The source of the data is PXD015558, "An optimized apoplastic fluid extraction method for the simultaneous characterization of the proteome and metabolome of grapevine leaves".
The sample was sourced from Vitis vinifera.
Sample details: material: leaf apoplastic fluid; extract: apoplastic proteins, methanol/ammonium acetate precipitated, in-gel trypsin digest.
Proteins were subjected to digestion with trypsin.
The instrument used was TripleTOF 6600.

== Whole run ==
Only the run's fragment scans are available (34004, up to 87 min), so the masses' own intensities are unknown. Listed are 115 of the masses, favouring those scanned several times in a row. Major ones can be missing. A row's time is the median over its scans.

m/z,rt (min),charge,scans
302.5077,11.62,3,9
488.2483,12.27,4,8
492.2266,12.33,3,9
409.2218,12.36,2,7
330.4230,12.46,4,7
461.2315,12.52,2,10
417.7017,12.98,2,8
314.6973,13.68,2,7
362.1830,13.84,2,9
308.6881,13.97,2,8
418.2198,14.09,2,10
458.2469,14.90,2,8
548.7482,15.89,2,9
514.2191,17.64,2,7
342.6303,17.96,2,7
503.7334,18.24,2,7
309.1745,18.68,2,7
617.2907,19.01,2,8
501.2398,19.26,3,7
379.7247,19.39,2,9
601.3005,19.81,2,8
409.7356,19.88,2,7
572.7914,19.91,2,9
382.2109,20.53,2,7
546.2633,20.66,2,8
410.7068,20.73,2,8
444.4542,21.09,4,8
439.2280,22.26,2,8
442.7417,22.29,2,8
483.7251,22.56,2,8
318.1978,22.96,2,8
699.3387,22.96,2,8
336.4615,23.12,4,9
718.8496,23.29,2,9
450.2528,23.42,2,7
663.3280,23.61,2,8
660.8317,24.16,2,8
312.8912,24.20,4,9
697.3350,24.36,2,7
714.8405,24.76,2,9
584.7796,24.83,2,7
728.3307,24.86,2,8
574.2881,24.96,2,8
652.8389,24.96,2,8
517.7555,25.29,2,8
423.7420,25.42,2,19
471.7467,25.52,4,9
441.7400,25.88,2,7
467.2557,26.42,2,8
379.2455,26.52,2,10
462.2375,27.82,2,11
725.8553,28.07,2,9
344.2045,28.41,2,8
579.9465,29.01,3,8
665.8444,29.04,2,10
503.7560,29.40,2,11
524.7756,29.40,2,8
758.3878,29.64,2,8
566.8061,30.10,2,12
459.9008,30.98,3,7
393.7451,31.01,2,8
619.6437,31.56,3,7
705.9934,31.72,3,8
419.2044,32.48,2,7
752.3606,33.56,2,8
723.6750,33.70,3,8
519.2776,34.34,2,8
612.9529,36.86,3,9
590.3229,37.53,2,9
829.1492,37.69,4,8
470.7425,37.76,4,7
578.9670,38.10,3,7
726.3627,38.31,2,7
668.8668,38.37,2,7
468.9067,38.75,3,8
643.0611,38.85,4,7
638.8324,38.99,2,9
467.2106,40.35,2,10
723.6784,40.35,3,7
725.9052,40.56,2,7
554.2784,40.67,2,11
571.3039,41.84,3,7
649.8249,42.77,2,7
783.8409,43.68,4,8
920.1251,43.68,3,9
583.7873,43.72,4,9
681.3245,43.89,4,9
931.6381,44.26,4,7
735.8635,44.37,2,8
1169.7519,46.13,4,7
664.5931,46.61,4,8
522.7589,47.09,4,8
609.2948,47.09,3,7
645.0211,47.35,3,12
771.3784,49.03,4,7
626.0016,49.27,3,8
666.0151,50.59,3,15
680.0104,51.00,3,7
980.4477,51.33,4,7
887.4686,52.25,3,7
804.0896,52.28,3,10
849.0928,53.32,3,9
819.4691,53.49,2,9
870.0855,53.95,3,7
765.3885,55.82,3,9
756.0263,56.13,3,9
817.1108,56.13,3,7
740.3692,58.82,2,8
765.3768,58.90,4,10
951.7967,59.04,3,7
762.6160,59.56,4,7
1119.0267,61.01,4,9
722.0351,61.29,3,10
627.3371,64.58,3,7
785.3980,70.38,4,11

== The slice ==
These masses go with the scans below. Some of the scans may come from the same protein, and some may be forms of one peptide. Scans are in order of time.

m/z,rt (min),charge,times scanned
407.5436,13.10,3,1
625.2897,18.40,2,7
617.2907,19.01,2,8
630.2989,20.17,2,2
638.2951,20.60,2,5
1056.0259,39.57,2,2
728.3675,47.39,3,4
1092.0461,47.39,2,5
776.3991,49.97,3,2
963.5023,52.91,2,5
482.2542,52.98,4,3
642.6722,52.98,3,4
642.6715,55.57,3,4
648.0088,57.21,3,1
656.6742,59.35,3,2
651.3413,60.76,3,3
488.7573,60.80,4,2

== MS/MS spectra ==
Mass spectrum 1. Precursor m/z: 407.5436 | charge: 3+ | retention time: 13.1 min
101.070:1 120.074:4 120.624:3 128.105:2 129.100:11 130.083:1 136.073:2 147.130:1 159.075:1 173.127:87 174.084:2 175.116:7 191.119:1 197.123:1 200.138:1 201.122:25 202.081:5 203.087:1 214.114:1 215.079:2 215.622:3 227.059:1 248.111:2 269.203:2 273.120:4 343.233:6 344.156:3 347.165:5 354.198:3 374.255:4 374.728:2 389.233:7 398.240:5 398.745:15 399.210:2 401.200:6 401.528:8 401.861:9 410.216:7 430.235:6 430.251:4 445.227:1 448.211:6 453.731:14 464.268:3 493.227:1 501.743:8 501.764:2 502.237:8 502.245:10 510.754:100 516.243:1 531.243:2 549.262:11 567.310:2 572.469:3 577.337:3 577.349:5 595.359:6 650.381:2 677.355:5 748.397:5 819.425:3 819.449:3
Best hit: SLNSAAKTTGDR (fairly high)
From: a variant or close relative of Non-specific lipid-transfer protein (NLTP2_6, A0A438IVC1)
Peak labels:
101.070 1 unassigned
120.074 4 unassigned
120.624 3 unassigned
128.105 2 unassigned
129.100 11 unassigned
130.083 1 unassigned
136.073 2 unassigned
147.130 1 unassigned
159.075 1 internal SA
173.127 87 a2
174.084 2 y3^2+
175.116 7 y1
191.119 1 unassigned
197.123 1 unassigned
200.138 1 internal AK
201.122 25 b2
202.081 5 internal NS
203.087 1 internal NS iso1
214.114 1 unassigned
215.079 2 unassigned
215.622 3 unassigned
227.059 1 unassigned
248.111 2 unassigned
269.203 2 unassigned
273.120 4 y2-17
343.233 6 unassigned
344.156 3 internal NSAA
347.165 5 y3
354.198 3 unassigned
374.255 4 unassigned
374.728 2 unassigned
389.233 7 unassigned
398.240 5 unassigned
398.745 15 unassigned
399.210 2 unassigned
401.200 6 unassigned
401.528 8 unassigned
401.861 9 prec-17^3+
410.216 7 y8^2+
430.235 6 unassigned
430.251 4 unassigned
445.227 1 y9-17^2+
448.211 6 y4
453.731 14 y9^2+
464.268 3 unassigned
493.227 1 unassigned
501.743 8 y10-18^2+
501.764 2 unassigned
502.237 8 y10-18^2+ iso1
502.245 10 y10-17^2+
510.754 100 y10^2+
516.243 1 unassigned
531.243 2 y5-18
549.262 11 y5
567.310 2 unassigned
572.469 3 unassigned
577.337 3 unassigned
577.349 5 unassigned
595.359 6 unassigned
650.381 2 unassigned
677.355 5 y6
748.397 5 y7
819.425 3 y8
819.449 3 unassigned

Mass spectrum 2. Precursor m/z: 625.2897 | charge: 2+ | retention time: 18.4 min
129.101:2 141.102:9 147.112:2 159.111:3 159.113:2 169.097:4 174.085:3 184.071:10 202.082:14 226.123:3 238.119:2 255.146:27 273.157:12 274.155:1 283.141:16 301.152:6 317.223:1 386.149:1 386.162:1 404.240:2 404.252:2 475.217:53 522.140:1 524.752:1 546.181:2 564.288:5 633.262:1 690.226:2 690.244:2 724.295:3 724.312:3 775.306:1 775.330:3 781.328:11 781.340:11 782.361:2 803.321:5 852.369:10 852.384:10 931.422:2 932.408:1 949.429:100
Best hit: GGSVPAGC(cam)C(cam)SGIK (high)
From: Non-specific lipid-transfer protein (NLTP2_6, A0A438IVC1)
Peak labels:
129.101 2 y1-18
141.102 9 internal PA-28
147.112 2 y1
159.111 3 unassigned
159.113 2 unassigned
169.097 4 internal PA
174.085 3 a3
184.071 10 b3-18
202.082 14 b3
226.123 3 internal PAG
238.119 2 unassigned
255.146 27 unassigned
273.157 12 a4
274.155 1 unassigned
283.141 16 b4-18
301.152 6 b4
317.223 1 y3
386.149 1 internal PAGC(cam)
386.162 1 unassigned
404.240 2 unassigned
404.252 2 y4
475.217 53 y9^2+
522.140 1 unassigned
524.752 1 y10^2+
546.181 2 internal PAGC(cam)C(cam)
564.288 5 y5
633.262 1 unassigned
690.226 2 unassigned
690.244 2 unassigned
724.295 3 unassigned
724.312 3 y6
775.306 1 unassigned
775.330 3 unassigned
781.328 11 y7
781.340 11 unassigned
782.361 2 unassigned
803.321 5 unassigned
852.369 10 y8
852.384 10 unassigned
931.422 2 y9-18
932.408 1 y9-17
949.429 100 y9

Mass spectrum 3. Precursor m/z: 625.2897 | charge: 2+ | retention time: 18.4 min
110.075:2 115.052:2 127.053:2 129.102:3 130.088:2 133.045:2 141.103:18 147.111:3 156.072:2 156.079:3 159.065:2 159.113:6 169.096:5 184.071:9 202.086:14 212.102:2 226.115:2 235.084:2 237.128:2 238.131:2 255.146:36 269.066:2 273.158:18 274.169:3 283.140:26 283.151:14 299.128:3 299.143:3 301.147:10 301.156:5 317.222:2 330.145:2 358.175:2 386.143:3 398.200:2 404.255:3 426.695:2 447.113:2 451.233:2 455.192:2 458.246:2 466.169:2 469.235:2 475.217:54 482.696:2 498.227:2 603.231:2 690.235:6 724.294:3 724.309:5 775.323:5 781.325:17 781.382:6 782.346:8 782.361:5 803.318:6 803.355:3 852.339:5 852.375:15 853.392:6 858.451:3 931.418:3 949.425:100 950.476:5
Same precursor as scan 2 and at about the same time. Shared peaks include that scan's y1, y3, y4, y6, y7, y8, y9 and y9^2+.
Best hit: GGSVPAGC(cam)C(cam)SGIK (high)
From: Non-specific lipid-transfer protein (NLTP2_6, A0A438IVC1)
Peak labels:
110.075 2 unassigned
115.052 2 b2
127.053 2 unassigned
129.102 3 y1-18
130.088 2 y1-17
133.045 2 imm(C(cam))
141.103 18 internal PA-28
147.111 3 y1
156.072 2 unassigned
156.079 3 unassigned
159.065 2 unassigned
159.113 6 unassigned
169.096 5 internal PA
184.071 9 b3-18
202.086 14 b3
212.102 2 unassigned
226.115 2 internal PAG
235.084 2 unassigned
237.128 2 unassigned
238.131 2 unassigned
255.146 36 unassigned
269.066 2 unassigned
273.158 18 a4
274.169 3 unassigned
283.140 26 b4-18
283.151 14 unassigned
299.128 3 unassigned
299.143 3 unassigned
301.147 10 b4
301.156 5 unassigned
317.222 2 y3
330.145 2 unassigned
358.175 2 unassigned
386.143 3 unassigned
398.200 2 b5
404.255 3 y4
426.695 2 y8^2+
447.113 2 unassigned
451.233 2 b6-18
455.192 2 unassigned
458.246 2 unassigned
466.169 2 unassigned
469.235 2 b6
475.217 54 y9^2+
482.696 2 unassigned
498.227 2 unassigned
603.231 2 unassigned
690.235 6 unassigned
724.294 3 unassigned
724.309 5 y6
775.323 5 unassigned
781.325 17 y7
781.382 6 unassigned
782.346 8 unassigned
782.361 5 unassigned
803.318 6 unassigned
803.355 3 unassigned
852.339 5 unassigned
852.375 15 y8
853.392 6 y8 iso1
858.451 3 unassigned
931.418 3 y9-18
949.425 100 y9
950.476 5 unassigned

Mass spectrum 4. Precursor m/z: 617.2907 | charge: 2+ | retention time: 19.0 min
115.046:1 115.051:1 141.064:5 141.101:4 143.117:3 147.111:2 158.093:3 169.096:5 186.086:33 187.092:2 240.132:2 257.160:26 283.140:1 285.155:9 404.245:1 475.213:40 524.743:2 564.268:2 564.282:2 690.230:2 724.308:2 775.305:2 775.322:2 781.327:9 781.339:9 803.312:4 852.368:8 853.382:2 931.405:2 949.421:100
Best hit: GGAVPAGC(cam)C(cam)SGIK (high)
From: a variant or close relative of Non-specific lipid-transfer protein (NLTP2_6, A0A438IVC1)
Peak labels:
115.046 1 unassigned
115.051 1 b2
141.064 5 unassigned
141.101 4 internal PA-28
143.117 3 unassigned
147.111 2 y1
158.093 3 a3
169.096 5 internal PA
186.086 33 b3
187.092 2 b3 iso1
240.132 2 unassigned
257.160 26 a4
283.140 1 unassigned
285.155 9 b4
404.245 1 y4
475.213 40 y9^2+
524.743 2 y10^2+
564.268 2 unassigned
564.282 2 y5
690.230 2 unassigned
724.308 2 y6
775.305 2 unassigned
775.322 2 unassigned
781.327 9 unassigned
781.339 9 y7
803.312 4 unassigned
852.368 8 y8
853.382 2 y8 iso1
931.405 2 y9-18
949.421 100 y9

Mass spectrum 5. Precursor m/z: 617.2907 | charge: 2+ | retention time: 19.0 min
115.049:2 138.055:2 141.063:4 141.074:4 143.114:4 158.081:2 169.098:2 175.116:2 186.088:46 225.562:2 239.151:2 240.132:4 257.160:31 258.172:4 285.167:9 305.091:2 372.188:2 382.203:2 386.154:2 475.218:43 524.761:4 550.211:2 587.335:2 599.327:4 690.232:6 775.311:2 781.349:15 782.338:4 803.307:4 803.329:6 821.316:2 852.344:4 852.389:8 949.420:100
Same precursor as scan 4 and at about the same time. Shared peaks include scan 4's b2, b3, y7, y9 and y9^2+.
Best hit: GGAVPAGC(cam)C(cam)SGIK (fairly high)
From: a variant or close relative of Non-specific lipid-transfer protein (NLTP2_6, A0A438IVC1)
Peak labels:
115.049 2 b2
138.055 2 unassigned
141.063 4 unassigned
141.074 4 unassigned
143.114 4 unassigned
158.081 2 unassigned
169.098 2 internal PA
175.116 2 unassigned
186.088 46 b3
225.562 2 unassigned
239.151 2 unassigned
240.132 4 unassigned
257.160 31 unassigned
258.172 4 unassigned
285.167 9 unassigned
305.091 2 internal C(cam)SG
372.188 2 unassigned
382.203 2 b5
386.154 2 internal PAGC(cam)
475.218 43 y9^2+
524.761 4 y10^2+
550.211 2 unassigned
587.335 2 unassigned
599.327 4 unassigned
690.232 6 unassigned
775.311 2 unassigned
781.349 15 y7
782.338 4 unassigned
803.307 4 unassigned
803.329 6 unassigned
821.316 2 unassigned
852.344 4 unassigned
852.389 8 y8
949.420 100 y9

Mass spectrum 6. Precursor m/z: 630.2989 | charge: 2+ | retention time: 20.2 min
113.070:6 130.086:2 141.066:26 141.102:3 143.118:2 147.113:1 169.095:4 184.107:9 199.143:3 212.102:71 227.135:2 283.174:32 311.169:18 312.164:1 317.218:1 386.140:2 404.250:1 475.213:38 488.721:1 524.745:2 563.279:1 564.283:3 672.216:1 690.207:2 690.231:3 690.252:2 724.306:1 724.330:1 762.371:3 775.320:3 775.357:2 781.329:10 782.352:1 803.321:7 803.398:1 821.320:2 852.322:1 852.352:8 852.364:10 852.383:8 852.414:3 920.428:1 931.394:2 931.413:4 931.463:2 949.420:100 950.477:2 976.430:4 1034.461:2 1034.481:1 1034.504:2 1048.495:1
Best hit: GGAVPPGC(cam)C(cam)SGIK (fairly high)
From: a variant or close relative of Non-specific lipid-transfer protein (NLTP2_6, A0A438IVC1)
Peak labels:
113.070 6 unassigned
130.086 2 y1-17
141.066 26 unassigned
141.102 3 unassigned
143.118 2 unassigned
147.113 1 y1
169.095 4 unassigned
184.107 9 unassigned
199.143 3 unassigned
212.102 71 unassigned
227.135 2 unassigned
283.174 32 unassigned
311.169 18 unassigned
312.164 1 unassigned
317.218 1 y3
386.140 2 unassigned
404.250 1 y4
475.213 38 unassigned
488.721 1 unassigned
524.745 2 unassigned
563.279 1 unassigned
564.283 3 y5
672.216 1 unassigned
690.207 2 unassigned
690.231 3 unassigned
690.252 2 unassigned
724.306 1 y6
724.330 1 unassigned
762.371 3 unassigned
775.320 3 unassigned
775.357 2 unassigned
781.329 10 y7
782.352 1 unassigned
803.321 7 unassigned
803.398 1 unassigned
821.320 2 unassigned
852.322 1 unassigned
852.352 8 unassigned
852.364 10 unassigned
852.383 8 unassigned
852.414 3 unassigned
920.428 1 unassigned
931.394 2 unassigned
931.413 4 unassigned
931.463 2 unassigned
949.420 100 unassigned
950.477 2 unassigned
976.430 4 unassigned
1034.461 2 unassigned
1034.481 1 unassigned
1034.504 2 unassigned
1048.495 1 unassigned

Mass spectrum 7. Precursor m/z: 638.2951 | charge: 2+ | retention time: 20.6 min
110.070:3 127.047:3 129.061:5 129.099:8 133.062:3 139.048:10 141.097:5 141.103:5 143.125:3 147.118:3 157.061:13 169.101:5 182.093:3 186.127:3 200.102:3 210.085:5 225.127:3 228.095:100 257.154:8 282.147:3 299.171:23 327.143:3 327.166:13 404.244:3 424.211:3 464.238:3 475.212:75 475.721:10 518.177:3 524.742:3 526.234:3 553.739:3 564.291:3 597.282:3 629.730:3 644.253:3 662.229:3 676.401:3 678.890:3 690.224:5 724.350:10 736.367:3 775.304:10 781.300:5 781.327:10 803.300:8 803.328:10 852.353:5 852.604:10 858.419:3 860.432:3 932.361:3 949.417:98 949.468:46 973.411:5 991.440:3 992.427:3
Compared with scan 4, this peptide measures about 42.01 Da heavier. The peaks in common include that scan's y4, y5, y7, y8, y9, y9^2+ and y10^2+. Shifted by that mass: scan 4's b2 to 157.061, b3 to 228.095, b4 to 327.166.
Best hit: (ac)-GGAVPAGC(cam)C(cam)SGIK (fairly high)
From: a variant or close relative of Non-specific lipid-transfer protein (NLTP2_6, A0A438IVC1)
Peak labels:
110.070 3 unassigned
127.047 3 unassigned
129.061 5 a2
129.099 8 y1-18
133.062 3 unassigned
139.048 10 b2-18
141.097 5 unassigned
141.103 5 unassigned
143.125 3 unassigned
147.118 3 y1
157.061 13 b2
169.101 5 unassigned
182.093 3 unassigned
186.127 3 unassigned
200.102 3 a3
210.085 5 b3-18
225.127 3 unassigned
228.095 100 b3
257.154 8 unassigned
282.147 3 unassigned
299.171 23 a4
327.143 3 unassigned
327.166 13 b4
404.244 3 y4
424.211 3 b5
464.238 3 unassigned
475.212 75 y9^2+
475.721 10 y9^2+ iso1
518.177 3 unassigned
524.742 3 y10^2+
526.234 3 unassigned
553.739 3 unassigned
564.291 3 y5
597.282 3 unassigned
629.730 3 unassigned
644.253 3 unassigned
662.229 3 unassigned
676.401 3 unassigned
678.890 3 unassigned
690.224 5 unassigned
724.350 10 unassigned
736.367 3 unassigned
775.304 10 unassigned
781.300 5 unassigned
781.327 10 y7
803.300 8 unassigned
803.328 10 unassigned
852.353 5 y8
852.604 10 unassigned
858.419 3 unassigned
860.432 3 unassigned
932.361 3 y9-17
949.417 98 y9
949.468 46 unassigned
973.411 5 unassigned
991.440 3 unassigned
992.427 3 unassigned

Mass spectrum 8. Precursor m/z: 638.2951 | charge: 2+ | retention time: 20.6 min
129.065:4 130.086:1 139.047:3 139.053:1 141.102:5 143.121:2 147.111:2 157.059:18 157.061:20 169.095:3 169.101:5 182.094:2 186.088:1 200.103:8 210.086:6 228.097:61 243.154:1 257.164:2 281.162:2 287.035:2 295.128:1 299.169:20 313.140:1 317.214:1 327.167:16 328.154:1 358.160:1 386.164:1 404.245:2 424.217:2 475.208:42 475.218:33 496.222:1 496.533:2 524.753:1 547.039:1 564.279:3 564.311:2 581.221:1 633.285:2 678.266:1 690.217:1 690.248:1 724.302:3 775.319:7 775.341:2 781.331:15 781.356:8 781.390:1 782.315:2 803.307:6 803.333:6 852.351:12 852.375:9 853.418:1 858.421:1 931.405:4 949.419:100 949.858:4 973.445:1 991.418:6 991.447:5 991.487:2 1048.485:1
The same precursor as scan 7 and at about the same time. The peaks in common include that scan's b4, b5, y4, y5, y7, y9, y9^2+ and y10^2+.
Best hit: (ac)-GGAVPAGC(cam)C(cam)SGIK (fairly high)
From: a variant or close relative of Non-specific lipid-transfer protein (NLTP2_6, A0A438IVC1)
Peak labels:
129.065 4 a2
130.086 1 y1-17
139.047 3 unassigned
139.053 1 b2-18
141.102 5 internal PA-28
143.121 2 unassigned
147.111 2 y1
157.059 18 unassigned
157.061 20 b2
169.095 3 internal PA
169.101 5 unassigned
182.094 2 unassigned
186.088 1 unassigned
200.103 8 a3
210.086 6 b3-18
228.097 61 b3
243.154 1 unassigned
257.164 2 unassigned
281.162 2 unassigned
287.035 2 unassigned
295.128 1 unassigned
299.169 20 a4
313.140 1 unassigned
317.214 1 y3
327.167 16 b4
328.154 1 unassigned
358.160 1 unassigned
386.164 1 unassigned
404.245 2 y4
424.217 2 b5
475.208 42 unassigned
475.218 33 y9^2+
496.222 1 unassigned
496.533 2 unassigned
524.753 1 y10^2+
547.039 1 unassigned
564.279 3 y5
564.311 2 unassigned
581.221 1 unassigned
633.285 2 unassigned
678.266 1 unassigned
690.217 1 unassigned
690.248 1 unassigned
724.302 3 y6
775.319 7 unassigned
775.341 2 unassigned
781.331 15 y7
781.356 8 unassigned
781.390 1 unassigned
782.315 2 unassigned
803.307 6 unassigned
803.333 6 unassigned
852.351 12 unassigned
852.375 9 y8
853.418 1 unassigned
858.421 1 unassigned
931.405 4 y9-18
949.419 100 y9
949.858 4 unassigned
973.445 1 unassigned
991.418 6 unassigned
991.447 5 unassigned
991.487 2 unassigned
1048.485 1 y10

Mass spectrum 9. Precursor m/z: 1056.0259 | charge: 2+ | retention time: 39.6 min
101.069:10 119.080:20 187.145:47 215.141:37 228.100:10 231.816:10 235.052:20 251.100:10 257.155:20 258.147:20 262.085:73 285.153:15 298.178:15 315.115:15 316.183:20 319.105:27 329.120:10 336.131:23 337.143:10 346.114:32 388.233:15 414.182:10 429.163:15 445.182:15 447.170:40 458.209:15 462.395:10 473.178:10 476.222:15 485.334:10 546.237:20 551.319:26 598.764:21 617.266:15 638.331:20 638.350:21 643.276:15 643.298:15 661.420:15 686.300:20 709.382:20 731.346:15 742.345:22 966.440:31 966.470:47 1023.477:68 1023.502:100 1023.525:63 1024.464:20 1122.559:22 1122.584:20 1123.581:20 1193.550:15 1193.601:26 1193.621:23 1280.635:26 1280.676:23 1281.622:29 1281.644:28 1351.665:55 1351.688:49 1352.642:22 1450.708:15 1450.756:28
Best hit: TITC(cam)GQVASAVGPC(cam)ASYLQK (fairly high)
From: Non-specific lipid-transfer protein (NLTP2_6, A0A438IVC1)
Peak labels:
101.069 10 imm(Q)
119.080 20 unassigned
187.145 47 a2
215.141 37 b2
228.100 10 unassigned
231.816 10 unassigned
235.052 20 unassigned
251.100 10 unassigned
257.155 20 unassigned
258.147 20 y2-17
262.085 73 unassigned
285.153 15 internal GQV
298.178 15 b3-18
315.115 15 internal GPC(cam)
316.183 20 b3
319.105 27 internal TC(cam)G
329.120 10 unassigned
336.131 23 unassigned
337.143 10 unassigned
346.114 32 internal C(cam)GQ
388.233 15 unassigned
414.182 10 internal VGPC(cam)
429.163 15 unassigned
445.182 15 internal C(cam)GQV
447.170 40 internal TC(cam)GQ
458.209 15 b4-18
462.395 10 unassigned
473.178 10 unassigned
476.222 15 b4
485.334 10 unassigned
546.237 20 unassigned
551.319 26 y4
598.764 21 unassigned
617.266 15 unassigned
638.331 20 unassigned
638.350 21 y5
643.276 15 b6-18
643.298 15 unassigned
661.420 15 unassigned
686.300 20 unassigned
709.382 20 y6
731.346 15 unassigned
742.345 22 b7-18
966.440 31 unassigned
966.470 47 y8
1023.477 68 unassigned
1023.502 100 y9
1023.525 63 unassigned
1024.464 20 unassigned
1122.559 22 y10
1122.584 20 unassigned
1123.581 20 unassigned
1193.550 15 unassigned
1193.601 26 y11
1193.621 23 unassigned
1280.635 26 y12
1280.676 23 unassigned
1281.622 29 y12 iso1
1281.644 28 y12 iso1
1351.665 55 y13
1351.688 49 unassigned
1352.642 22 unassigned
1450.708 15 unassigned
1450.756 28 y14

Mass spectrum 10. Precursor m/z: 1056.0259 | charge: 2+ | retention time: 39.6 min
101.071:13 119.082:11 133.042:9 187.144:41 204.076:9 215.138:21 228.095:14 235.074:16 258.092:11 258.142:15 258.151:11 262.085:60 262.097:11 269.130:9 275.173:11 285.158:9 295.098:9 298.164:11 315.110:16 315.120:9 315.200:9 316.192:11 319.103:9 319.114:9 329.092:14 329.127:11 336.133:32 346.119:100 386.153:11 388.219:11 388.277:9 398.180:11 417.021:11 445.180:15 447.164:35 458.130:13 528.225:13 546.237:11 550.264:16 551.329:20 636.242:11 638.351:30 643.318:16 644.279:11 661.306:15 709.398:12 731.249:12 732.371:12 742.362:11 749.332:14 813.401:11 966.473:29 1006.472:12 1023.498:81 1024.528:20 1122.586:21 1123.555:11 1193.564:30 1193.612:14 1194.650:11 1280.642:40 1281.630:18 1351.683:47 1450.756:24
The same precursor as scan 9 and at about the same time. Recurring here: scan 9's y5, y6, y8, y9, y11, y12, y13 and y14.
Best hit: TITC(cam)GQVASAVGPC(cam)ASYLQK (fairly high)
From: Non-specific lipid-transfer protein (NLTP2_6, A0A438IVC1)
Peak labels:
101.071 13 imm(Q)
119.082 11 unassigned
133.042 9 imm(C(cam))
187.144 41 a2
204.076 9 unassigned
215.138 21 b2
228.095 14 unassigned
235.074 16 unassigned
258.092 11 unassigned
258.142 15 y2-17
258.151 11 internal VAS
262.085 60 unassigned
262.097 11 unassigned
269.130 9 unassigned
275.173 11 y2
285.158 9 internal GQV
295.098 9 unassigned
298.164 11 unassigned
315.110 16 unassigned
315.120 9 internal GPC(cam)
315.200 9 unassigned
316.192 11 b3
319.103 9 unassigned
319.114 9 internal TC(cam)G
329.092 14 unassigned
329.127 11 internal PC(cam)A
336.133 32 unassigned
346.119 100 internal C(cam)GQ
386.153 11 internal GPC(cam)A
388.219 11 unassigned
388.277 9 unassigned
398.180 11 unassigned
417.021 11 unassigned
445.180 15 unassigned
447.164 35 internal TC(cam)GQ
458.130 13 unassigned
528.225 13 unassigned
546.237 11 unassigned
550.264 16 unassigned
551.329 20 y4
636.242 11 unassigned
638.351 30 y5
643.318 16 unassigned
644.279 11 b6-17
661.306 15 b6
709.398 12 y6
731.249 12 unassigned
732.371 12 unassigned
742.362 11 b7-18
749.332 14 unassigned
813.401 11 b8-18
966.473 29 y8
1006.472 12 y9-17
1023.498 81 y9
1024.528 20 unassigned
1122.586 21 y10
1123.555 11 unassigned
1193.564 30 unassigned
1193.612 14 y11
1194.650 11 unassigned
1280.642 40 y12
1281.630 18 y12 iso1
1351.683 47 y13
1450.756 24 y14

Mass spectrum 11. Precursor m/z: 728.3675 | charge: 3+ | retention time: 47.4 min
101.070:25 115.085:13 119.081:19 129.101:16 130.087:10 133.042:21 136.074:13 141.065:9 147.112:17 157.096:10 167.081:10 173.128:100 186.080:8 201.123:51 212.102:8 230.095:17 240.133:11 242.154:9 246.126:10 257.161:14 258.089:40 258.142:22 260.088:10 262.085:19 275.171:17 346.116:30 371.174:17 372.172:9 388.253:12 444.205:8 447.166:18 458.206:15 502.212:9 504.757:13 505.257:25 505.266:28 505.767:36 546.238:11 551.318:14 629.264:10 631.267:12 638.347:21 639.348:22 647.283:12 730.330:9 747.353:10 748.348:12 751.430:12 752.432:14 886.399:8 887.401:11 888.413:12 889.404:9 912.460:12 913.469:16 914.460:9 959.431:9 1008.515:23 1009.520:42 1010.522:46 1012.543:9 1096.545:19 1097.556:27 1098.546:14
Best hit: TVTC(cam)GQVASALSPC(cam)ISYLQK (fairly high)
From: a variant or close relative of Non-specific lipid-transfer protein (NLTP2_6, A0A438IVC1)
Peak labels:
101.070 25 imm(Q)
115.085 13 unassigned
119.081 19 unassigned
129.101 16 y1-18
130.087 10 y1-17
133.042 21 imm(C(cam))
136.074 13 imm(Y)
141.065 9 unassigned
147.112 17 y1
157.096 10 unassigned
167.081 10 unassigned
173.128 100 a2
186.080 8 unassigned
201.123 51 b2
212.102 8 unassigned
230.095 17 unassigned
240.133 11 unassigned
242.154 9 unassigned
246.126 10 unassigned
257.161 14 y2-18
258.089 40 unassigned
258.142 22 y2-17
260.088 10 unassigned
262.085 19 unassigned
275.171 17 y2
346.116 30 internal C(cam)GQ
371.174 17 internal PC(cam)I
372.172 9 internal PC(cam)I iso1
388.253 12 y3
444.205 8 unassigned
447.166 18 internal TC(cam)GQ
458.206 15 internal LSPC(cam)
502.212 9 unassigned
504.757 13 y8^2+
505.257 25 unassigned
505.266 28 unassigned
505.767 36 unassigned
546.238 11 unassigned
551.318 14 y4
629.264 10 b6-18
631.267 12 unassigned
638.347 21 y5
639.348 22 unassigned
647.283 12 b6
730.330 9 unassigned
747.353 10 unassigned
748.348 12 unassigned
751.430 12 y6
752.432 14 unassigned
886.399 8 b9-18
887.401 11 b9-17
888.413 12 b9-17 iso1
889.404 9 b9-17 iso2
912.460 12 unassigned
913.469 16 unassigned
914.460 9 unassigned
959.431 9 unassigned
1008.515 23 y8
1009.520 42 unassigned
1010.522 46 unassigned
1012.543 9 unassigned
1096.545 19 unassigned
1097.556 27 unassigned
1098.546 14 unassigned

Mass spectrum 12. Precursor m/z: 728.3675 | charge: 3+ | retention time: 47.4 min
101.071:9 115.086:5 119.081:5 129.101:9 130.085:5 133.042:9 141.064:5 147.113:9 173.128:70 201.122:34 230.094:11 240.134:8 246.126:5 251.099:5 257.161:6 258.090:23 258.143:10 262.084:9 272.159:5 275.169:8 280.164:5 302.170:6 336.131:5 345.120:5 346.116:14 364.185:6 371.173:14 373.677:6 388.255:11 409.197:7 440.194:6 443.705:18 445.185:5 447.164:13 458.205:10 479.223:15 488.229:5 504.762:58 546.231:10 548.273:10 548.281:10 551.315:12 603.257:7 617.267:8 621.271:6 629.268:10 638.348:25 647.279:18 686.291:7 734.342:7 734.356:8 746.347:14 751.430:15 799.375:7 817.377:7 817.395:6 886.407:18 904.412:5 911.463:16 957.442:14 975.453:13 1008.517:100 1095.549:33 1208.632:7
The same precursor as scan 11 and at about the same time. Recurring here: scan 11's y1, y2, y3, y4, y5, y6, y8 and y8^2+.
Best hit: TVTC(cam)GQVASALSPC(cam)ISYLQK (high)
From: a variant or close relative of Non-specific lipid-transfer protein (NLTP2_6, A0A438IVC1)
Peak labels:
101.071 9 imm(Q)
115.086 5 unassigned
119.081 5 unassigned
129.101 9 y1-18
130.085 5 y1-17
133.042 9 imm(C(cam))
141.064 5 unassigned
147.113 9 y1
173.128 70 a2
201.122 34 b2
230.094 11 internal PC(cam)-28
240.134 8 unassigned
246.126 5 unassigned
251.099 5 internal SY
257.161 6 y2-18
258.090 23 internal PC(cam)
258.143 10 y2-17
262.084 9 internal TC(cam)
272.159 5 internal SAL
275.169 8 y2
280.164 5 unassigned
302.170 6 b3
336.131 5 unassigned
345.120 5 internal SPC(cam)
346.116 14 internal C(cam)GQ
364.185 6 internal ISY
371.173 14 internal PC(cam)I
373.677 6 unassigned
388.255 11 y3
409.197 7 unassigned
440.194 6 unassigned
443.705 18 unassigned
445.185 5 internal C(cam)GQV
447.164 13 internal TC(cam)GQ
458.205 10 internal LSPC(cam)
479.223 15 unassigned
488.229 5 unassigned
504.762 58 y8^2+
546.231 10 unassigned
548.273 10 unassigned
548.281 10 y9^2+
551.315 12 y4
603.257 7 unassigned
617.267 8 unassigned
621.271 6 internal PC(cam)ISY
629.268 10 b6-18
638.348 25 y5
647.279 18 b6
686.291 7 unassigned
734.342 7 unassigned
734.356 8 internal PC(cam)ISYL
746.347 14 b7
751.430 15 y6
799.375 7 b8-18
817.377 7 unassigned
817.395 6 b8
886.407 18 b9-18
904.412 5 b9
911.463 16 y7
957.442 14 b10-18
975.453 13 b10
1008.517 100 y8
1095.549 33 y9
1208.632 7 y10

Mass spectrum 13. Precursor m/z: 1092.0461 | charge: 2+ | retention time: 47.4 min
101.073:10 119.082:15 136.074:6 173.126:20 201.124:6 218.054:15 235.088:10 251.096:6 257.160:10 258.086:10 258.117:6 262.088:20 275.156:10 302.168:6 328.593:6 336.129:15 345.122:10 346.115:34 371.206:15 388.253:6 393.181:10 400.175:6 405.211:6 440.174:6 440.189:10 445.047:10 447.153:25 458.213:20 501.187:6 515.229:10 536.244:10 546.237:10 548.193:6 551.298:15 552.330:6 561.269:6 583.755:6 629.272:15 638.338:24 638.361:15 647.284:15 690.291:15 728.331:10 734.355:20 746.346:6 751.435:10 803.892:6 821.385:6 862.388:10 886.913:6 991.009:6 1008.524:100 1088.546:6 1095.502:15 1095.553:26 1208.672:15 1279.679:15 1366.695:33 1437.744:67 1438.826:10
Same neutral mass as scan 11, at another charge and at about the same time. Shared peaks include scan 11's b2, b6, y3, y5, y6 and y8.
Best hit: TVTC(cam)GQVASALSPC(cam)ISYLQK (high)
From: a variant or close relative of Non-specific lipid-transfer protein (NLTP2_6, A0A438IVC1)
Peak labels:
101.073 10 imm(Q)
119.082 15 unassigned
136.074 6 imm(Y)
173.126 20 a2
201.124 6 b2
218.054 15 unassigned
235.088 10 unassigned
251.096 6 unassigned
257.160 10 y2-18
258.086 10 unassigned
258.117 6 unassigned
262.088 20 internal TC(cam)
275.156 10 unassigned
302.168 6 b3
328.593 6 unassigned
336.129 15 unassigned
345.122 10 internal SPC(cam)
346.115 34 internal C(cam)GQ
371.206 15 unassigned
388.253 6 y3
393.181 10 unassigned
400.175 6 unassigned
405.211 6 internal YLQ
440.174 6 unassigned
440.189 10 unassigned
445.047 10 unassigned
447.153 25 unassigned
458.213 20 internal LSPC(cam)
501.187 6 unassigned
515.229 10 unassigned
536.244 10 unassigned
546.237 10 unassigned
548.193 6 unassigned
551.298 15 unassigned
552.330 6 unassigned
561.269 6 unassigned
583.755 6 unassigned
629.272 15 b6-18
638.338 24 unassigned
638.361 15 y5
647.284 15 b6
690.291 15 unassigned
728.331 10 b7-18
734.355 20 internal PC(cam)ISYL
746.346 6 b7
751.435 10 y6
803.892 6 unassigned
821.385 6 unassigned
862.388 10 unassigned
886.913 6 unassigned
991.009 6 unassigned
1008.524 100 y8
1088.546 6 b11
1095.502 15 unassigned
1095.553 26 y9
1208.672 15 unassigned
1279.679 15 y11
1366.695 33 y12
1437.744 67 y13
1438.826 10 unassigned

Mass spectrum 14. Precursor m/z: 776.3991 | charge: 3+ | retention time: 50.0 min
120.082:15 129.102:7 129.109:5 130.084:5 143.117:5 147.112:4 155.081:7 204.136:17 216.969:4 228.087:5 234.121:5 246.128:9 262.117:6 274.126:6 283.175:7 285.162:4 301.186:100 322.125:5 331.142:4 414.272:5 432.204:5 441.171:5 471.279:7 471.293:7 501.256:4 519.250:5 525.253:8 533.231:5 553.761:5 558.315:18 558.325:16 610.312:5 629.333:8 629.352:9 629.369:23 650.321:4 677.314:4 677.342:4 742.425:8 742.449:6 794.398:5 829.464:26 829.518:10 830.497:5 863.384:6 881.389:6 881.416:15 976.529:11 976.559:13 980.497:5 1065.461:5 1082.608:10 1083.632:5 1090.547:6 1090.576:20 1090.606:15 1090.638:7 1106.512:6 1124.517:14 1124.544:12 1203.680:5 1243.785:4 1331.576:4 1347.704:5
Best hit: C(cam)LKTFSGSVSGINFSLASGLPGK (fairly high)
From: a variant or close relative of Non-specific lipid-transfer protein (NLTP2_6, A0A438IVC1)
Peak labels:
120.082 15 imm(F)
129.102 7 y1-18
129.109 5 unassigned
130.084 5 y1-17
143.117 5 unassigned
147.112 4 y1
155.081 7 internal PG
204.136 17 y2
216.969 4 unassigned
228.087 5 unassigned
234.121 5 internal NF-28
246.128 9 a2
262.117 6 internal NF
274.126 6 b2
283.175 7 y3-18
285.162 4 unassigned
301.186 100 y3
322.125 5 unassigned
331.142 4 unassigned
414.272 5 y4
432.204 5 b8-18^2+
441.171 5 unassigned
471.279 7 unassigned
471.293 7 y5
501.256 4 unassigned
519.250 5 unassigned
525.253 8 b10-18^2+
533.231 5 unassigned
553.761 5 b11-18^2+
558.315 18 unassigned
558.325 16 y6
610.312 5 b12-18^2+
629.333 8 unassigned
629.352 9 unassigned
629.369 23 y7
650.321 4 b5
677.314 4 unassigned
677.342 4 unassigned
742.425 8 unassigned
742.449 6 y8
794.398 5 b7
829.464 26 y9
829.518 10 unassigned
830.497 5 unassigned
863.384 6 b8-18
881.389 6 unassigned
881.416 15 b8
976.529 11 unassigned
976.559 13 y10
980.497 5 b9
1065.461 5 unassigned
1082.608 10 unassigned
1083.632 5 unassigned
1090.547 6 unassigned
1090.576 20 y11
1090.606 15 unassigned
1090.638 7 unassigned
1106.512 6 b11-18
1124.517 14 unassigned
1124.544 12 b11
1203.680 5 y12
1243.785 4 unassigned
1331.576 4 unassigned
1347.704 5 y14

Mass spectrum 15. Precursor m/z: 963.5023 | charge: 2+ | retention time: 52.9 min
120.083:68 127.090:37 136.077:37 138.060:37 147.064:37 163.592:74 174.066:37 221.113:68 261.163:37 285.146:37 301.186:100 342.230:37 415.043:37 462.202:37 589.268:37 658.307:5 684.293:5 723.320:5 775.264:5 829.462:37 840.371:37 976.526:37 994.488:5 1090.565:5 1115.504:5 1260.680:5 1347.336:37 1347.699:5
Relative to scan 14, this peptide measures about 401.19 Da lighter. Recurring here: that scan's y3, y9, y11 and y14.
Best hit: TFSGSVSGINFSLASGLPGK (fairly high)
From: a variant or close relative of Non-specific lipid-transfer protein (NLTP2_6, A0A438IVC1)
Peak labels:
120.083 68 unassigned
127.090 37 unassigned
136.077 37 unassigned
138.060 37 unassigned
147.064 37 unassigned
163.592 74 unassigned
174.066 37 unassigned
221.113 68 unassigned
261.163 37 unassigned
285.146 37 internal GIN
301.186 100 y3
342.230 37 unassigned
415.043 37 unassigned
462.202 37 unassigned
589.268 37 unassigned
658.307 5 unassigned
684.293 5 unassigned
723.320 5 b8
775.264 5 unassigned
829.462 37 y9
840.371 37 unassigned
976.526 37 y10
994.488 5 unassigned
1090.565 5 y11
1115.504 5 unassigned
1260.680 5 y13
1347.336 37 unassigned
1347.699 5 y14

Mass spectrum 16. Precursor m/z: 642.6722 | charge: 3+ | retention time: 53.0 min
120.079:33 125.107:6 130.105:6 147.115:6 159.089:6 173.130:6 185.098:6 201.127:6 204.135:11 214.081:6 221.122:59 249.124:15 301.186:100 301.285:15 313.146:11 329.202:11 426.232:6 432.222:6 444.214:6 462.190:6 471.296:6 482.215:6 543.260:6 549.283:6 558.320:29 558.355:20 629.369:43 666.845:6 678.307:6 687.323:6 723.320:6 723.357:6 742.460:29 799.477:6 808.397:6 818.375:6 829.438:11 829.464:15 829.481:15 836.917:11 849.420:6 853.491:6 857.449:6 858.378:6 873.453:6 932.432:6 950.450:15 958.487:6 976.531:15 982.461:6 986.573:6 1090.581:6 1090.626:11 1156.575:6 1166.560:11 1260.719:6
The same neutral mass as scan 15, in a different charge state and at about the same time. Recurring here: scan 15's b8, y3, y10 and y11.
Best hit: TFSGSVSGINFSLASGLPGK (high)
From: a variant or close relative of Non-specific lipid-transfer protein (NLTP2_6, A0A438IVC1)
Peak labels:
120.079 33 imm(F)
125.107 6 unassigned
130.105 6 unassigned
147.115 6 y1
159.089 6 unassigned
173.130 6 internal SL-28
185.098 6 unassigned
201.127 6 internal SL
204.135 11 y2
214.081 6 unassigned
221.122 59 a2
249.124 15 b2
301.186 100 y3
301.285 15 unassigned
313.146 11 unassigned
329.202 11 unassigned
426.232 6 unassigned
432.222 6 internal GINF
444.214 6 unassigned
462.190 6 b5-18
471.296 6 y5
482.215 6 unassigned
543.260 6 unassigned
549.283 6 unassigned
558.320 29 y6
558.355 20 unassigned
629.369 43 y7
666.845 6 unassigned
678.307 6 unassigned
687.323 6 unassigned
723.320 6 b8
723.357 6 unassigned
742.460 29 y8
799.477 6 unassigned
808.397 6 unassigned
818.375 6 b9-18
829.438 11 unassigned
829.464 15 unassigned
829.481 15 y9
836.917 11 unassigned
849.420 6 unassigned
853.491 6 unassigned
857.449 6 unassigned
858.378 6 unassigned
873.453 6 unassigned
932.432 6 b10-18
950.450 15 b10
958.487 6 unassigned
976.531 15 y10
982.461 6 unassigned
986.573 6 unassigned
1090.581 6 y11
1090.626 11 unassigned
1156.575 6 unassigned
1166.560 11 b12-18
1260.719 6 y13

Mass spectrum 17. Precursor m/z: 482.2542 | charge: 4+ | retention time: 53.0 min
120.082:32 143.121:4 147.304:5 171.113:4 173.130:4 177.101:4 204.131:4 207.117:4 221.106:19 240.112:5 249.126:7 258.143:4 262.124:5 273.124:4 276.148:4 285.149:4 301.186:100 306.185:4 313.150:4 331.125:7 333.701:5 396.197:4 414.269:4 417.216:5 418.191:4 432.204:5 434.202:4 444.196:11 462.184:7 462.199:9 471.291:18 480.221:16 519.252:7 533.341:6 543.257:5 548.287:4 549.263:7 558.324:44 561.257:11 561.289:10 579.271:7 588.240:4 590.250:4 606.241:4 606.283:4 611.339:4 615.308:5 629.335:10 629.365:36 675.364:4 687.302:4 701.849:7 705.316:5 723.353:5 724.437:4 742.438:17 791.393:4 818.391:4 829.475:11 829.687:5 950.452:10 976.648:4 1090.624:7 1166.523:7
Same neutral mass as scan 16, at another charge and at about the same time. Recurring here: scan 16's b2, b10, y2, y3, y5, y6, y7 and y9.
Best hit: TFSGSVSGINFSLASGLPGK (high)
From: a variant or close relative of Non-specific lipid-transfer protein (NLTP2_6, A0A438IVC1)
Peak labels:
120.082 32 imm(F)
143.121 4 internal GI-28
147.304 5 unassigned
171.113 4 internal GI
173.130 4 unassigned
177.101 4 unassigned
204.131 4 y2
207.117 4 unassigned
221.106 19 unassigned
240.112 5 unassigned
249.126 7 b2
258.143 4 internal SGI
262.124 5 unassigned
273.124 4 unassigned
276.148 4 unassigned
285.149 4 internal GIN
301.186 100 y3
306.185 4 y7-18^2+
313.150 4 unassigned
331.125 7 unassigned
333.701 5 unassigned
396.197 4 unassigned
414.269 4 y4
417.216 5 unassigned
418.191 4 unassigned
432.204 5 unassigned
434.202 4 unassigned
444.196 11 unassigned
462.184 7 unassigned
462.199 9 b5-18
471.291 18 y5
480.221 16 b5
519.252 7 unassigned
533.341 6 unassigned
543.257 5 unassigned
548.287 4 unassigned
549.263 7 unassigned
558.324 44 y6
561.257 11 b6-18
561.289 10 unassigned
579.271 7 b6
588.240 4 unassigned
590.250 4 unassigned
606.241 4 unassigned
606.283 4 unassigned
611.339 4 y7-18
615.308 5 unassigned
629.335 10 unassigned
629.365 36 y7
675.364 4 unassigned
687.302 4 unassigned
701.849 7 unassigned
705.316 5 b8-18
723.353 5 b8
724.437 4 y8-18
742.438 17 y8
791.393 4 unassigned
818.391 4 b9-18
829.475 11 y9
829.687 5 unassigned
950.452 10 b10
976.648 4 unassigned
1090.624 7 y11
1166.523 7 b12-18

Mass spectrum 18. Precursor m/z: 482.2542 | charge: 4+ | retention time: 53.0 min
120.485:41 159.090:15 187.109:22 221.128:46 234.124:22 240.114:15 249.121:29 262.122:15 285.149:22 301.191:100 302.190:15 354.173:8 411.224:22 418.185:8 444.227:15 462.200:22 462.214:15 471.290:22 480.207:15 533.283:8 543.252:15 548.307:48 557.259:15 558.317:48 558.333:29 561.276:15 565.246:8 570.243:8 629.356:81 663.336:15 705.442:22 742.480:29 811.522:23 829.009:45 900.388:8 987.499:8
Same precursor as scan 17 and at about the same time. The peaks in common include that scan's b2, y5, y6 and y7.
Best hit: TFSGSVSGINFSLASGLPGK (fairly high)
From: a variant or close relative of Non-specific lipid-transfer protein (NLTP2_6, A0A438IVC1)
Peak labels:
120.485 41 unassigned
159.090 15 unassigned
187.109 22 y2-17
221.128 46 a2
234.124 22 internal NF-28
240.114 15 unassigned
249.121 29 b2
262.122 15 internal NF
285.149 22 internal GIN
301.191 100 unassigned
302.190 15 unassigned
354.173 8 unassigned
411.224 22 unassigned
418.185 8 unassigned
444.227 15 unassigned
462.200 22 b5-18
462.214 15 unassigned
471.290 22 y5
480.207 15 b5
533.283 8 unassigned
543.252 15 unassigned
548.307 48 unassigned
557.259 15 unassigned
558.317 48 y6
558.333 29 unassigned
561.276 15 unassigned
565.246 8 unassigned
570.243 8 unassigned
629.356 81 y7
663.336 15 unassigned
705.442 22 unassigned
742.480 29 unassigned
811.522 23 unassigned
829.009 45 unassigned
900.388 8 unassigned
987.499 8 unassigned

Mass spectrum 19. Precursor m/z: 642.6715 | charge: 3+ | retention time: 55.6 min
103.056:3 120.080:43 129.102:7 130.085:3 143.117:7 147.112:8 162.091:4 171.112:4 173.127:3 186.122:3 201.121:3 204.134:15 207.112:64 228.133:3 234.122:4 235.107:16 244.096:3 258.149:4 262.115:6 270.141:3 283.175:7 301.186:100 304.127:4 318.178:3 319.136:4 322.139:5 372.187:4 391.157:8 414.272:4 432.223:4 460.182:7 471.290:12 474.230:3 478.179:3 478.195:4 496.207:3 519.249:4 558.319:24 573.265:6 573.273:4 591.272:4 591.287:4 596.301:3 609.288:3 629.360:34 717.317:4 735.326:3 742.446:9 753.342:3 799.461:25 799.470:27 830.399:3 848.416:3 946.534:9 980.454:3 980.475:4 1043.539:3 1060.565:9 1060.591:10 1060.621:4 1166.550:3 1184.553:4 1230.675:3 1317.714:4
Same precursor as scan 16, but 3 min later. Recurring here: scan 16's y1, y2, y3, y5, y6, y7 and y8.
Best hit: TFSGSVSGINFSLASGLPGK (fairly high)
From: a variant or close relative of Non-specific lipid-transfer protein (NLTP2_6, A0A438IVC1)
Peak labels:
103.056 3 unassigned
120.080 43 imm(F)
129.102 7 y1-18
130.085 3 y1-17
143.117 7 internal GI-28
147.112 8 y1
162.091 4 unassigned
171.112 4 internal GI
173.127 3 internal SL-28
186.122 3 y2-18
201.121 3 internal SL
204.134 15 y2
207.112 64 internal FS-28
228.133 3 internal IN
234.122 4 internal NF-28
235.107 16 internal FS
244.096 3 unassigned
258.149 4 internal SGI
262.115 6 internal NF
270.141 3 unassigned
283.175 7 y3-18
301.186 100 y3
304.127 4 unassigned
318.178 3 unassigned
319.136 4 unassigned
322.139 5 unassigned
372.187 4 internal SGIN
391.157 8 unassigned
414.272 4 y4
432.223 4 internal GINF
460.182 7 unassigned
471.290 12 y5
474.230 3 unassigned
478.179 3 unassigned
478.195 4 unassigned
496.207 3 unassigned
519.249 4 unassigned
558.319 24 y6
573.265 6 unassigned
573.273 4 unassigned
591.272 4 unassigned
591.287 4 unassigned
596.301 3 unassigned
609.288 3 unassigned
629.360 34 y7
717.317 4 unassigned
735.326 3 unassigned
742.446 9 y8
753.342 3 unassigned
799.461 25 unassigned
799.470 27 unassigned
830.399 3 unassigned
848.416 3 unassigned
946.534 9 unassigned
980.454 3 unassigned
980.475 4 unassigned
1043.539 3 unassigned
1060.565 9 unassigned
1060.591 10 unassigned
1060.621 4 unassigned
1166.550 3 b12-18
1184.553 4 b12
1230.675 3 unassigned
1317.714 4 unassigned

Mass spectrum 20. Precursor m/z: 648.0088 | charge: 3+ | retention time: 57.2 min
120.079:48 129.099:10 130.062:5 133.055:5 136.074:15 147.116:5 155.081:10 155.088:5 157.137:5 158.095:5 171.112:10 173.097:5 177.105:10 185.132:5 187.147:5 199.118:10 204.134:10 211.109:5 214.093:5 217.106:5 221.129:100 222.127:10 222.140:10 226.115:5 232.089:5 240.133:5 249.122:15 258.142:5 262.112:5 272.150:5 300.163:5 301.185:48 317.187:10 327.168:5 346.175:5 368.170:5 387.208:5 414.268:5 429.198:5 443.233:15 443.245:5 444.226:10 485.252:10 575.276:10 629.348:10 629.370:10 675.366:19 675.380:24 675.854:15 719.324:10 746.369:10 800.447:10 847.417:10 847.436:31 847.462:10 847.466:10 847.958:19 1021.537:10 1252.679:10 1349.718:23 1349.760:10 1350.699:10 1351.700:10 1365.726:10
Best hit: TFSSSVSGINYGLASGLPGK (medium)
From: a variant or close relative of Non-specific lipid-transfer protein (NLTP2_6, A0A438IVC1), if the peptide is right
Peak labels:
120.079 48 imm(F)
129.099 10 y1-18
130.062 5 unassigned
133.055 5 unassigned
136.074 15 imm(Y)
147.116 5 unassigned
155.081 10 unassigned
155.088 5 unassigned
157.137 5 unassigned
158.095 5 unassigned
171.112 10 unassigned
173.097 5 unassigned
177.105 10 unassigned
185.132 5 unassigned
187.147 5 unassigned
199.118 10 unassigned
204.134 10 y2
211.109 5 unassigned
214.093 5 unassigned
217.106 5 unassigned
221.129 100 a2
222.127 10 unassigned
222.140 10 unassigned
226.115 5 unassigned
232.089 5 unassigned
240.133 5 internal SGI-18
249.122 15 b2
258.142 5 internal SGI
262.112 5 unassigned
272.150 5 unassigned
300.163 5 unassigned
301.185 48 y3
317.187 10 unassigned
327.168 5 unassigned
346.175 5 unassigned
368.170 5 unassigned
387.208 5 unassigned
414.268 5 y4
429.198 5 unassigned
443.233 15 unassigned
443.245 5 unassigned
444.226 10 unassigned
485.252 10 unassigned
575.276 10 unassigned
629.348 10 y7
629.370 10 unassigned
675.366 19 unassigned
675.380 24 unassigned
675.854 15 unassigned
719.324 10 unassigned
746.369 10 unassigned
800.447 10 unassigned
847.417 10 unassigned
847.436 31 y18^2+
847.462 10 unassigned
847.466 10 unassigned
847.958 19 unassigned
1021.537 10 unassigned
1252.679 10 unassigned
1349.718 23 unassigned
1349.760 10 unassigned
1350.699 10 unassigned
1351.700 10 unassigned
1365.726 10 unassigned

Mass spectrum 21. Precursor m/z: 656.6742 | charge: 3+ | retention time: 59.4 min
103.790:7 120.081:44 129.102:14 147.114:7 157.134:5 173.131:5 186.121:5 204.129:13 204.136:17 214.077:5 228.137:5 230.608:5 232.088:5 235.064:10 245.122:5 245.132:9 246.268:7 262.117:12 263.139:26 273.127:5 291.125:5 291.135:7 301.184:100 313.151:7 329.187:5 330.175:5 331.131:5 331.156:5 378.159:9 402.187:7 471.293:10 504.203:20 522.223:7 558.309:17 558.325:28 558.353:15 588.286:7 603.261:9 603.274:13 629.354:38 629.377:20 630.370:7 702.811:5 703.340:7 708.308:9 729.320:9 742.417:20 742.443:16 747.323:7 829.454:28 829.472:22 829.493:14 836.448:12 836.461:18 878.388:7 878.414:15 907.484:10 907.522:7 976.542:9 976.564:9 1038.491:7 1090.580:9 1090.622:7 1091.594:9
Compared with scan 16, the neutral mass is about 42.01 Da heavier. Shared peaks include that scan's y3, y5, y6, y7, y8, y9, y10 and y11. Shifted by that mass: that scan's b2 to 291.135.
Best hit: (ac)-TFSGSVSGINFSLASGLPGK (fairly high)
From: a variant or close relative of Non-specific lipid-transfer protein (NLTP2_6, A0A438IVC1)
Peak labels:
103.790 7 unassigned
120.081 44 imm(F)
129.102 14 y1-18
147.114 7 y1
157.134 5 unassigned
173.131 5 unassigned
186.121 5 y2-18
204.129 13 unassigned
204.136 17 y2
214.077 5 internal SGS-18
228.137 5 internal IN
230.608 5 unassigned
232.088 5 internal SGS
235.064 10 unassigned
245.122 5 unassigned
245.132 9 unassigned
246.268 7 unassigned
262.117 12 internal NF
263.139 26 a2
273.127 5 b2-18
291.125 5 unassigned
291.135 7 b2
301.184 100 y3
313.151 7 unassigned
329.187 5 unassigned
330.175 5 unassigned
331.131 5 unassigned
331.156 5 internal SGSV
378.159 9 b3
402.187 7 unassigned
471.293 10 y5
504.203 20 b5-18
522.223 7 b5
558.309 17 unassigned
558.325 28 y6
558.353 15 unassigned
588.286 7 unassigned
603.261 9 unassigned
603.274 13 b6-18
629.354 38 y7
629.377 20 unassigned
630.370 7 unassigned
702.811 5 unassigned
703.340 7 unassigned
708.308 9 b7
729.320 9 unassigned
742.417 20 unassigned
742.443 16 y8
747.323 7 b8-18
829.454 28 unassigned
829.472 22 y9
829.493 14 unassigned
836.448 12 unassigned
836.461 18 unassigned
878.388 7 unassigned
878.414 15 b9
907.484 10 unassigned
907.522 7 unassigned
976.542 9 y10
976.564 9 unassigned
1038.491 7 unassigned
1090.580 9 y11
1090.622 7 unassigned
1091.594 9 y11 iso1

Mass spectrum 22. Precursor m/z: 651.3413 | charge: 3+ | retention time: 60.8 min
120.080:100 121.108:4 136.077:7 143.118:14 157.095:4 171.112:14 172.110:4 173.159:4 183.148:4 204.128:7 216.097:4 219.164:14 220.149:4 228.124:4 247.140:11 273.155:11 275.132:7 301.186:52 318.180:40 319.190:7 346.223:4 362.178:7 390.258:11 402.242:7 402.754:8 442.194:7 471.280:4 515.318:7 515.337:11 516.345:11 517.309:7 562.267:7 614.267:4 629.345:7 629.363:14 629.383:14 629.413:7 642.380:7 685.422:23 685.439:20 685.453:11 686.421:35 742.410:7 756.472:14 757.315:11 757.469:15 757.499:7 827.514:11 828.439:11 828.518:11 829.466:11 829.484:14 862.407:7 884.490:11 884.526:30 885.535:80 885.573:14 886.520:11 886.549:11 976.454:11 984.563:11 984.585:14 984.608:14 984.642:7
Best hit: (+26)-TFSGSVSGINFSLASGLPGK (low)
From: a variant or close relative of Non-specific lipid-transfer protein (NLTP2_6, A0A438IVC1), if the peptide is right
Peak labels:
120.080 100 imm(F)
121.108 4 unassigned
136.077 7 unassigned
143.118 14 unassigned
157.095 4 unassigned
171.112 14 unassigned
172.110 4 unassigned
173.159 4 unassigned
183.148 4 unassigned
204.128 7 y2
216.097 4 internal ASG
219.164 14 unassigned
220.149 4 unassigned
228.124 4 unassigned
247.140 11 a2
273.155 11 unassigned
275.132 7 b2
301.186 52 y3
318.180 40 unassigned
319.190 7 unassigned
346.223 4 unassigned
362.178 7 b3
390.258 11 unassigned
402.242 7 unassigned
402.754 8 unassigned
442.194 7 unassigned
471.280 4 y5
515.318 7 unassigned
515.337 11 unassigned
516.345 11 unassigned
517.309 7 unassigned
562.267 7 unassigned
614.267 4 unassigned
629.345 7 unassigned
629.363 14 y7
629.383 14 unassigned
629.413 7 unassigned
642.380 7 unassigned
685.422 23 unassigned
685.439 20 unassigned
685.453 11 unassigned
686.421 35 unassigned
742.410 7 y8
756.472 14 unassigned
757.315 11 unassigned
757.469 15 unassigned
757.499 7 unassigned
827.514 11 unassigned
828.439 11 unassigned
828.518 11 unassigned
829.466 11 unassigned
829.484 14 y9
862.407 7 b9
884.490 11 unassigned
884.526 30 unassigned
885.535 80 unassigned
885.573 14 unassigned
886.520 11 unassigned
886.549 11 unassigned
976.454 11 b10
984.563 11 unassigned
984.585 14 unassigned
984.608 14 unassigned
984.642 7 unassigned

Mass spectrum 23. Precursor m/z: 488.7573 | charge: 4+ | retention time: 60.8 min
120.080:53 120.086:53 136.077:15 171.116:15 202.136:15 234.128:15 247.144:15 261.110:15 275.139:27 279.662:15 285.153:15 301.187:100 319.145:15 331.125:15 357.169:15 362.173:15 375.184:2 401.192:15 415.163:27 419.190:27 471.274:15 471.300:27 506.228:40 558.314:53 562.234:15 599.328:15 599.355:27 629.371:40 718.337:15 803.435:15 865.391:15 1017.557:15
Best hit: (+26)-TFSGSVSGINFSLASGLPGK (low)
From: a variant or close relative of Non-specific lipid-transfer protein (NLTP2_6, A0A438IVC1), if the peptide is right
Peak labels:
120.080 53 imm(F)
120.086 53 unassigned
136.077 15 unassigned
171.116 15 internal GI
202.136 15 unassigned
234.128 15 unassigned
247.144 15 a2
261.110 15 unassigned
275.139 27 b2
279.662 15 y6^2+
285.153 15 internal GIN
301.187 100 y3
319.145 15 unassigned
331.125 15 unassigned
357.169 15 unassigned
362.173 15 b3
375.184 2 unassigned
401.192 15 b4-18
415.163 27 unassigned
419.190 27 b4
471.274 15 unassigned
471.300 27 y5
506.228 40 b5
558.314 53 y6
562.234 15 unassigned
599.328 15 unassigned
599.355 27 unassigned
629.371 40 y7
718.337 15 unassigned
803.435 15 unassigned
865.391 15 unassigned
1017.557 15 unassigned

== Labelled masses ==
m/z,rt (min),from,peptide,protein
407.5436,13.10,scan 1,SLNSAAKTTGDR,a variant or close relative of Non-specific lipid-transfer protein (A0A438IVC1)
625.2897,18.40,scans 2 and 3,GGSVPAGC(cam)C(cam)SGIK,Non-specific lipid-transfer protein (A0A438IVC1)
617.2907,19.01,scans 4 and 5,GGAVPAGC(cam)C(cam)SGIK,a variant or close relative of Non-specific lipid-transfer protein (A0A438IVC1)
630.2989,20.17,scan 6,GGAVPPGC(cam)C(cam)SGIK,a variant or close relative of Non-specific lipid-transfer protein (A0A438IVC1)
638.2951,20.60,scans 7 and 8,(ac)-GGAVPAGC(cam)C(cam)SGIK,a variant or close relative of Non-specific lipid-transfer protein (A0A438IVC1)
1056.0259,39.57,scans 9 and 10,TITC(cam)GQVASAVGPC(cam)ASYLQK,Non-specific lipid-transfer protein (A0A438IVC1)
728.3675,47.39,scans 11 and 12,TVTC(cam)GQVASALSPC(cam)ISYLQK,a variant or close relative of Non-specific lipid-transfer protein (A0A438IVC1)
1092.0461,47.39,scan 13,TVTC(cam)GQVASALSPC(cam)ISYLQK,a variant or close relative of Non-specific lipid-transfer protein (A0A438IVC1)
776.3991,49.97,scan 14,C(cam)LKTFSGSVSGINFSLASGLPGK,a variant or close relative of Non-specific lipid-transfer protein (A0A438IVC1)
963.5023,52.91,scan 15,TFSGSVSGINFSLASGLPGK,a variant or close relative of Non-specific lipid-transfer protein (A0A438IVC1)
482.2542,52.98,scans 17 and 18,TFSGSVSGINFSLASGLPGK,a variant or close relative of Non-specific lipid-transfer protein (A0A438IVC1)
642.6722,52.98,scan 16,TFSGSVSGINFSLASGLPGK,a variant or close relative of Non-specific lipid-transfer protein (A0A438IVC1)
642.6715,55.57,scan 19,TFSGSVSGINFSLASGLPGK,a variant or close relative of Non-specific lipid-transfer protein (A0A438IVC1)
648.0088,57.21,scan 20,TFSSSVSGINYGLASGLPGK (uncertain),"a variant or close relative of Non-specific lipid-transfer protein (A0A438IVC1), if the peptide is right"
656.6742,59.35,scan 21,(ac)-TFSGSVSGINFSLASGLPGK,a variant or close relative of Non-specific lipid-transfer protein (A0A438IVC1)
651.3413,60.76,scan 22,(+26)-TFSGSVSGINFSLASGLPGK (only a guess),"a variant or close relative of Non-specific lipid-transfer protein (A0A438IVC1), if the peptide is right"
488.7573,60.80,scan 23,(+26)-TFSGSVSGINFSLASGLPGK (only a guess),"a variant or close relative of Non-specific lipid-transfer protein (A0A438IVC1), if the peptide is right"

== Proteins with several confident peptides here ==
- Scans 1, 2, 3, 4, 5, 6, 7, 8, 9, 10, 11, 12, 13, 14, 15, 16, 17, 18, 19 and 21: 8 peptides of Non-specific lipid-transfer protein (NLTP2_6, A0A438IVC1) or of its close relatives. Scans 20, 22 and 23 may belong here too.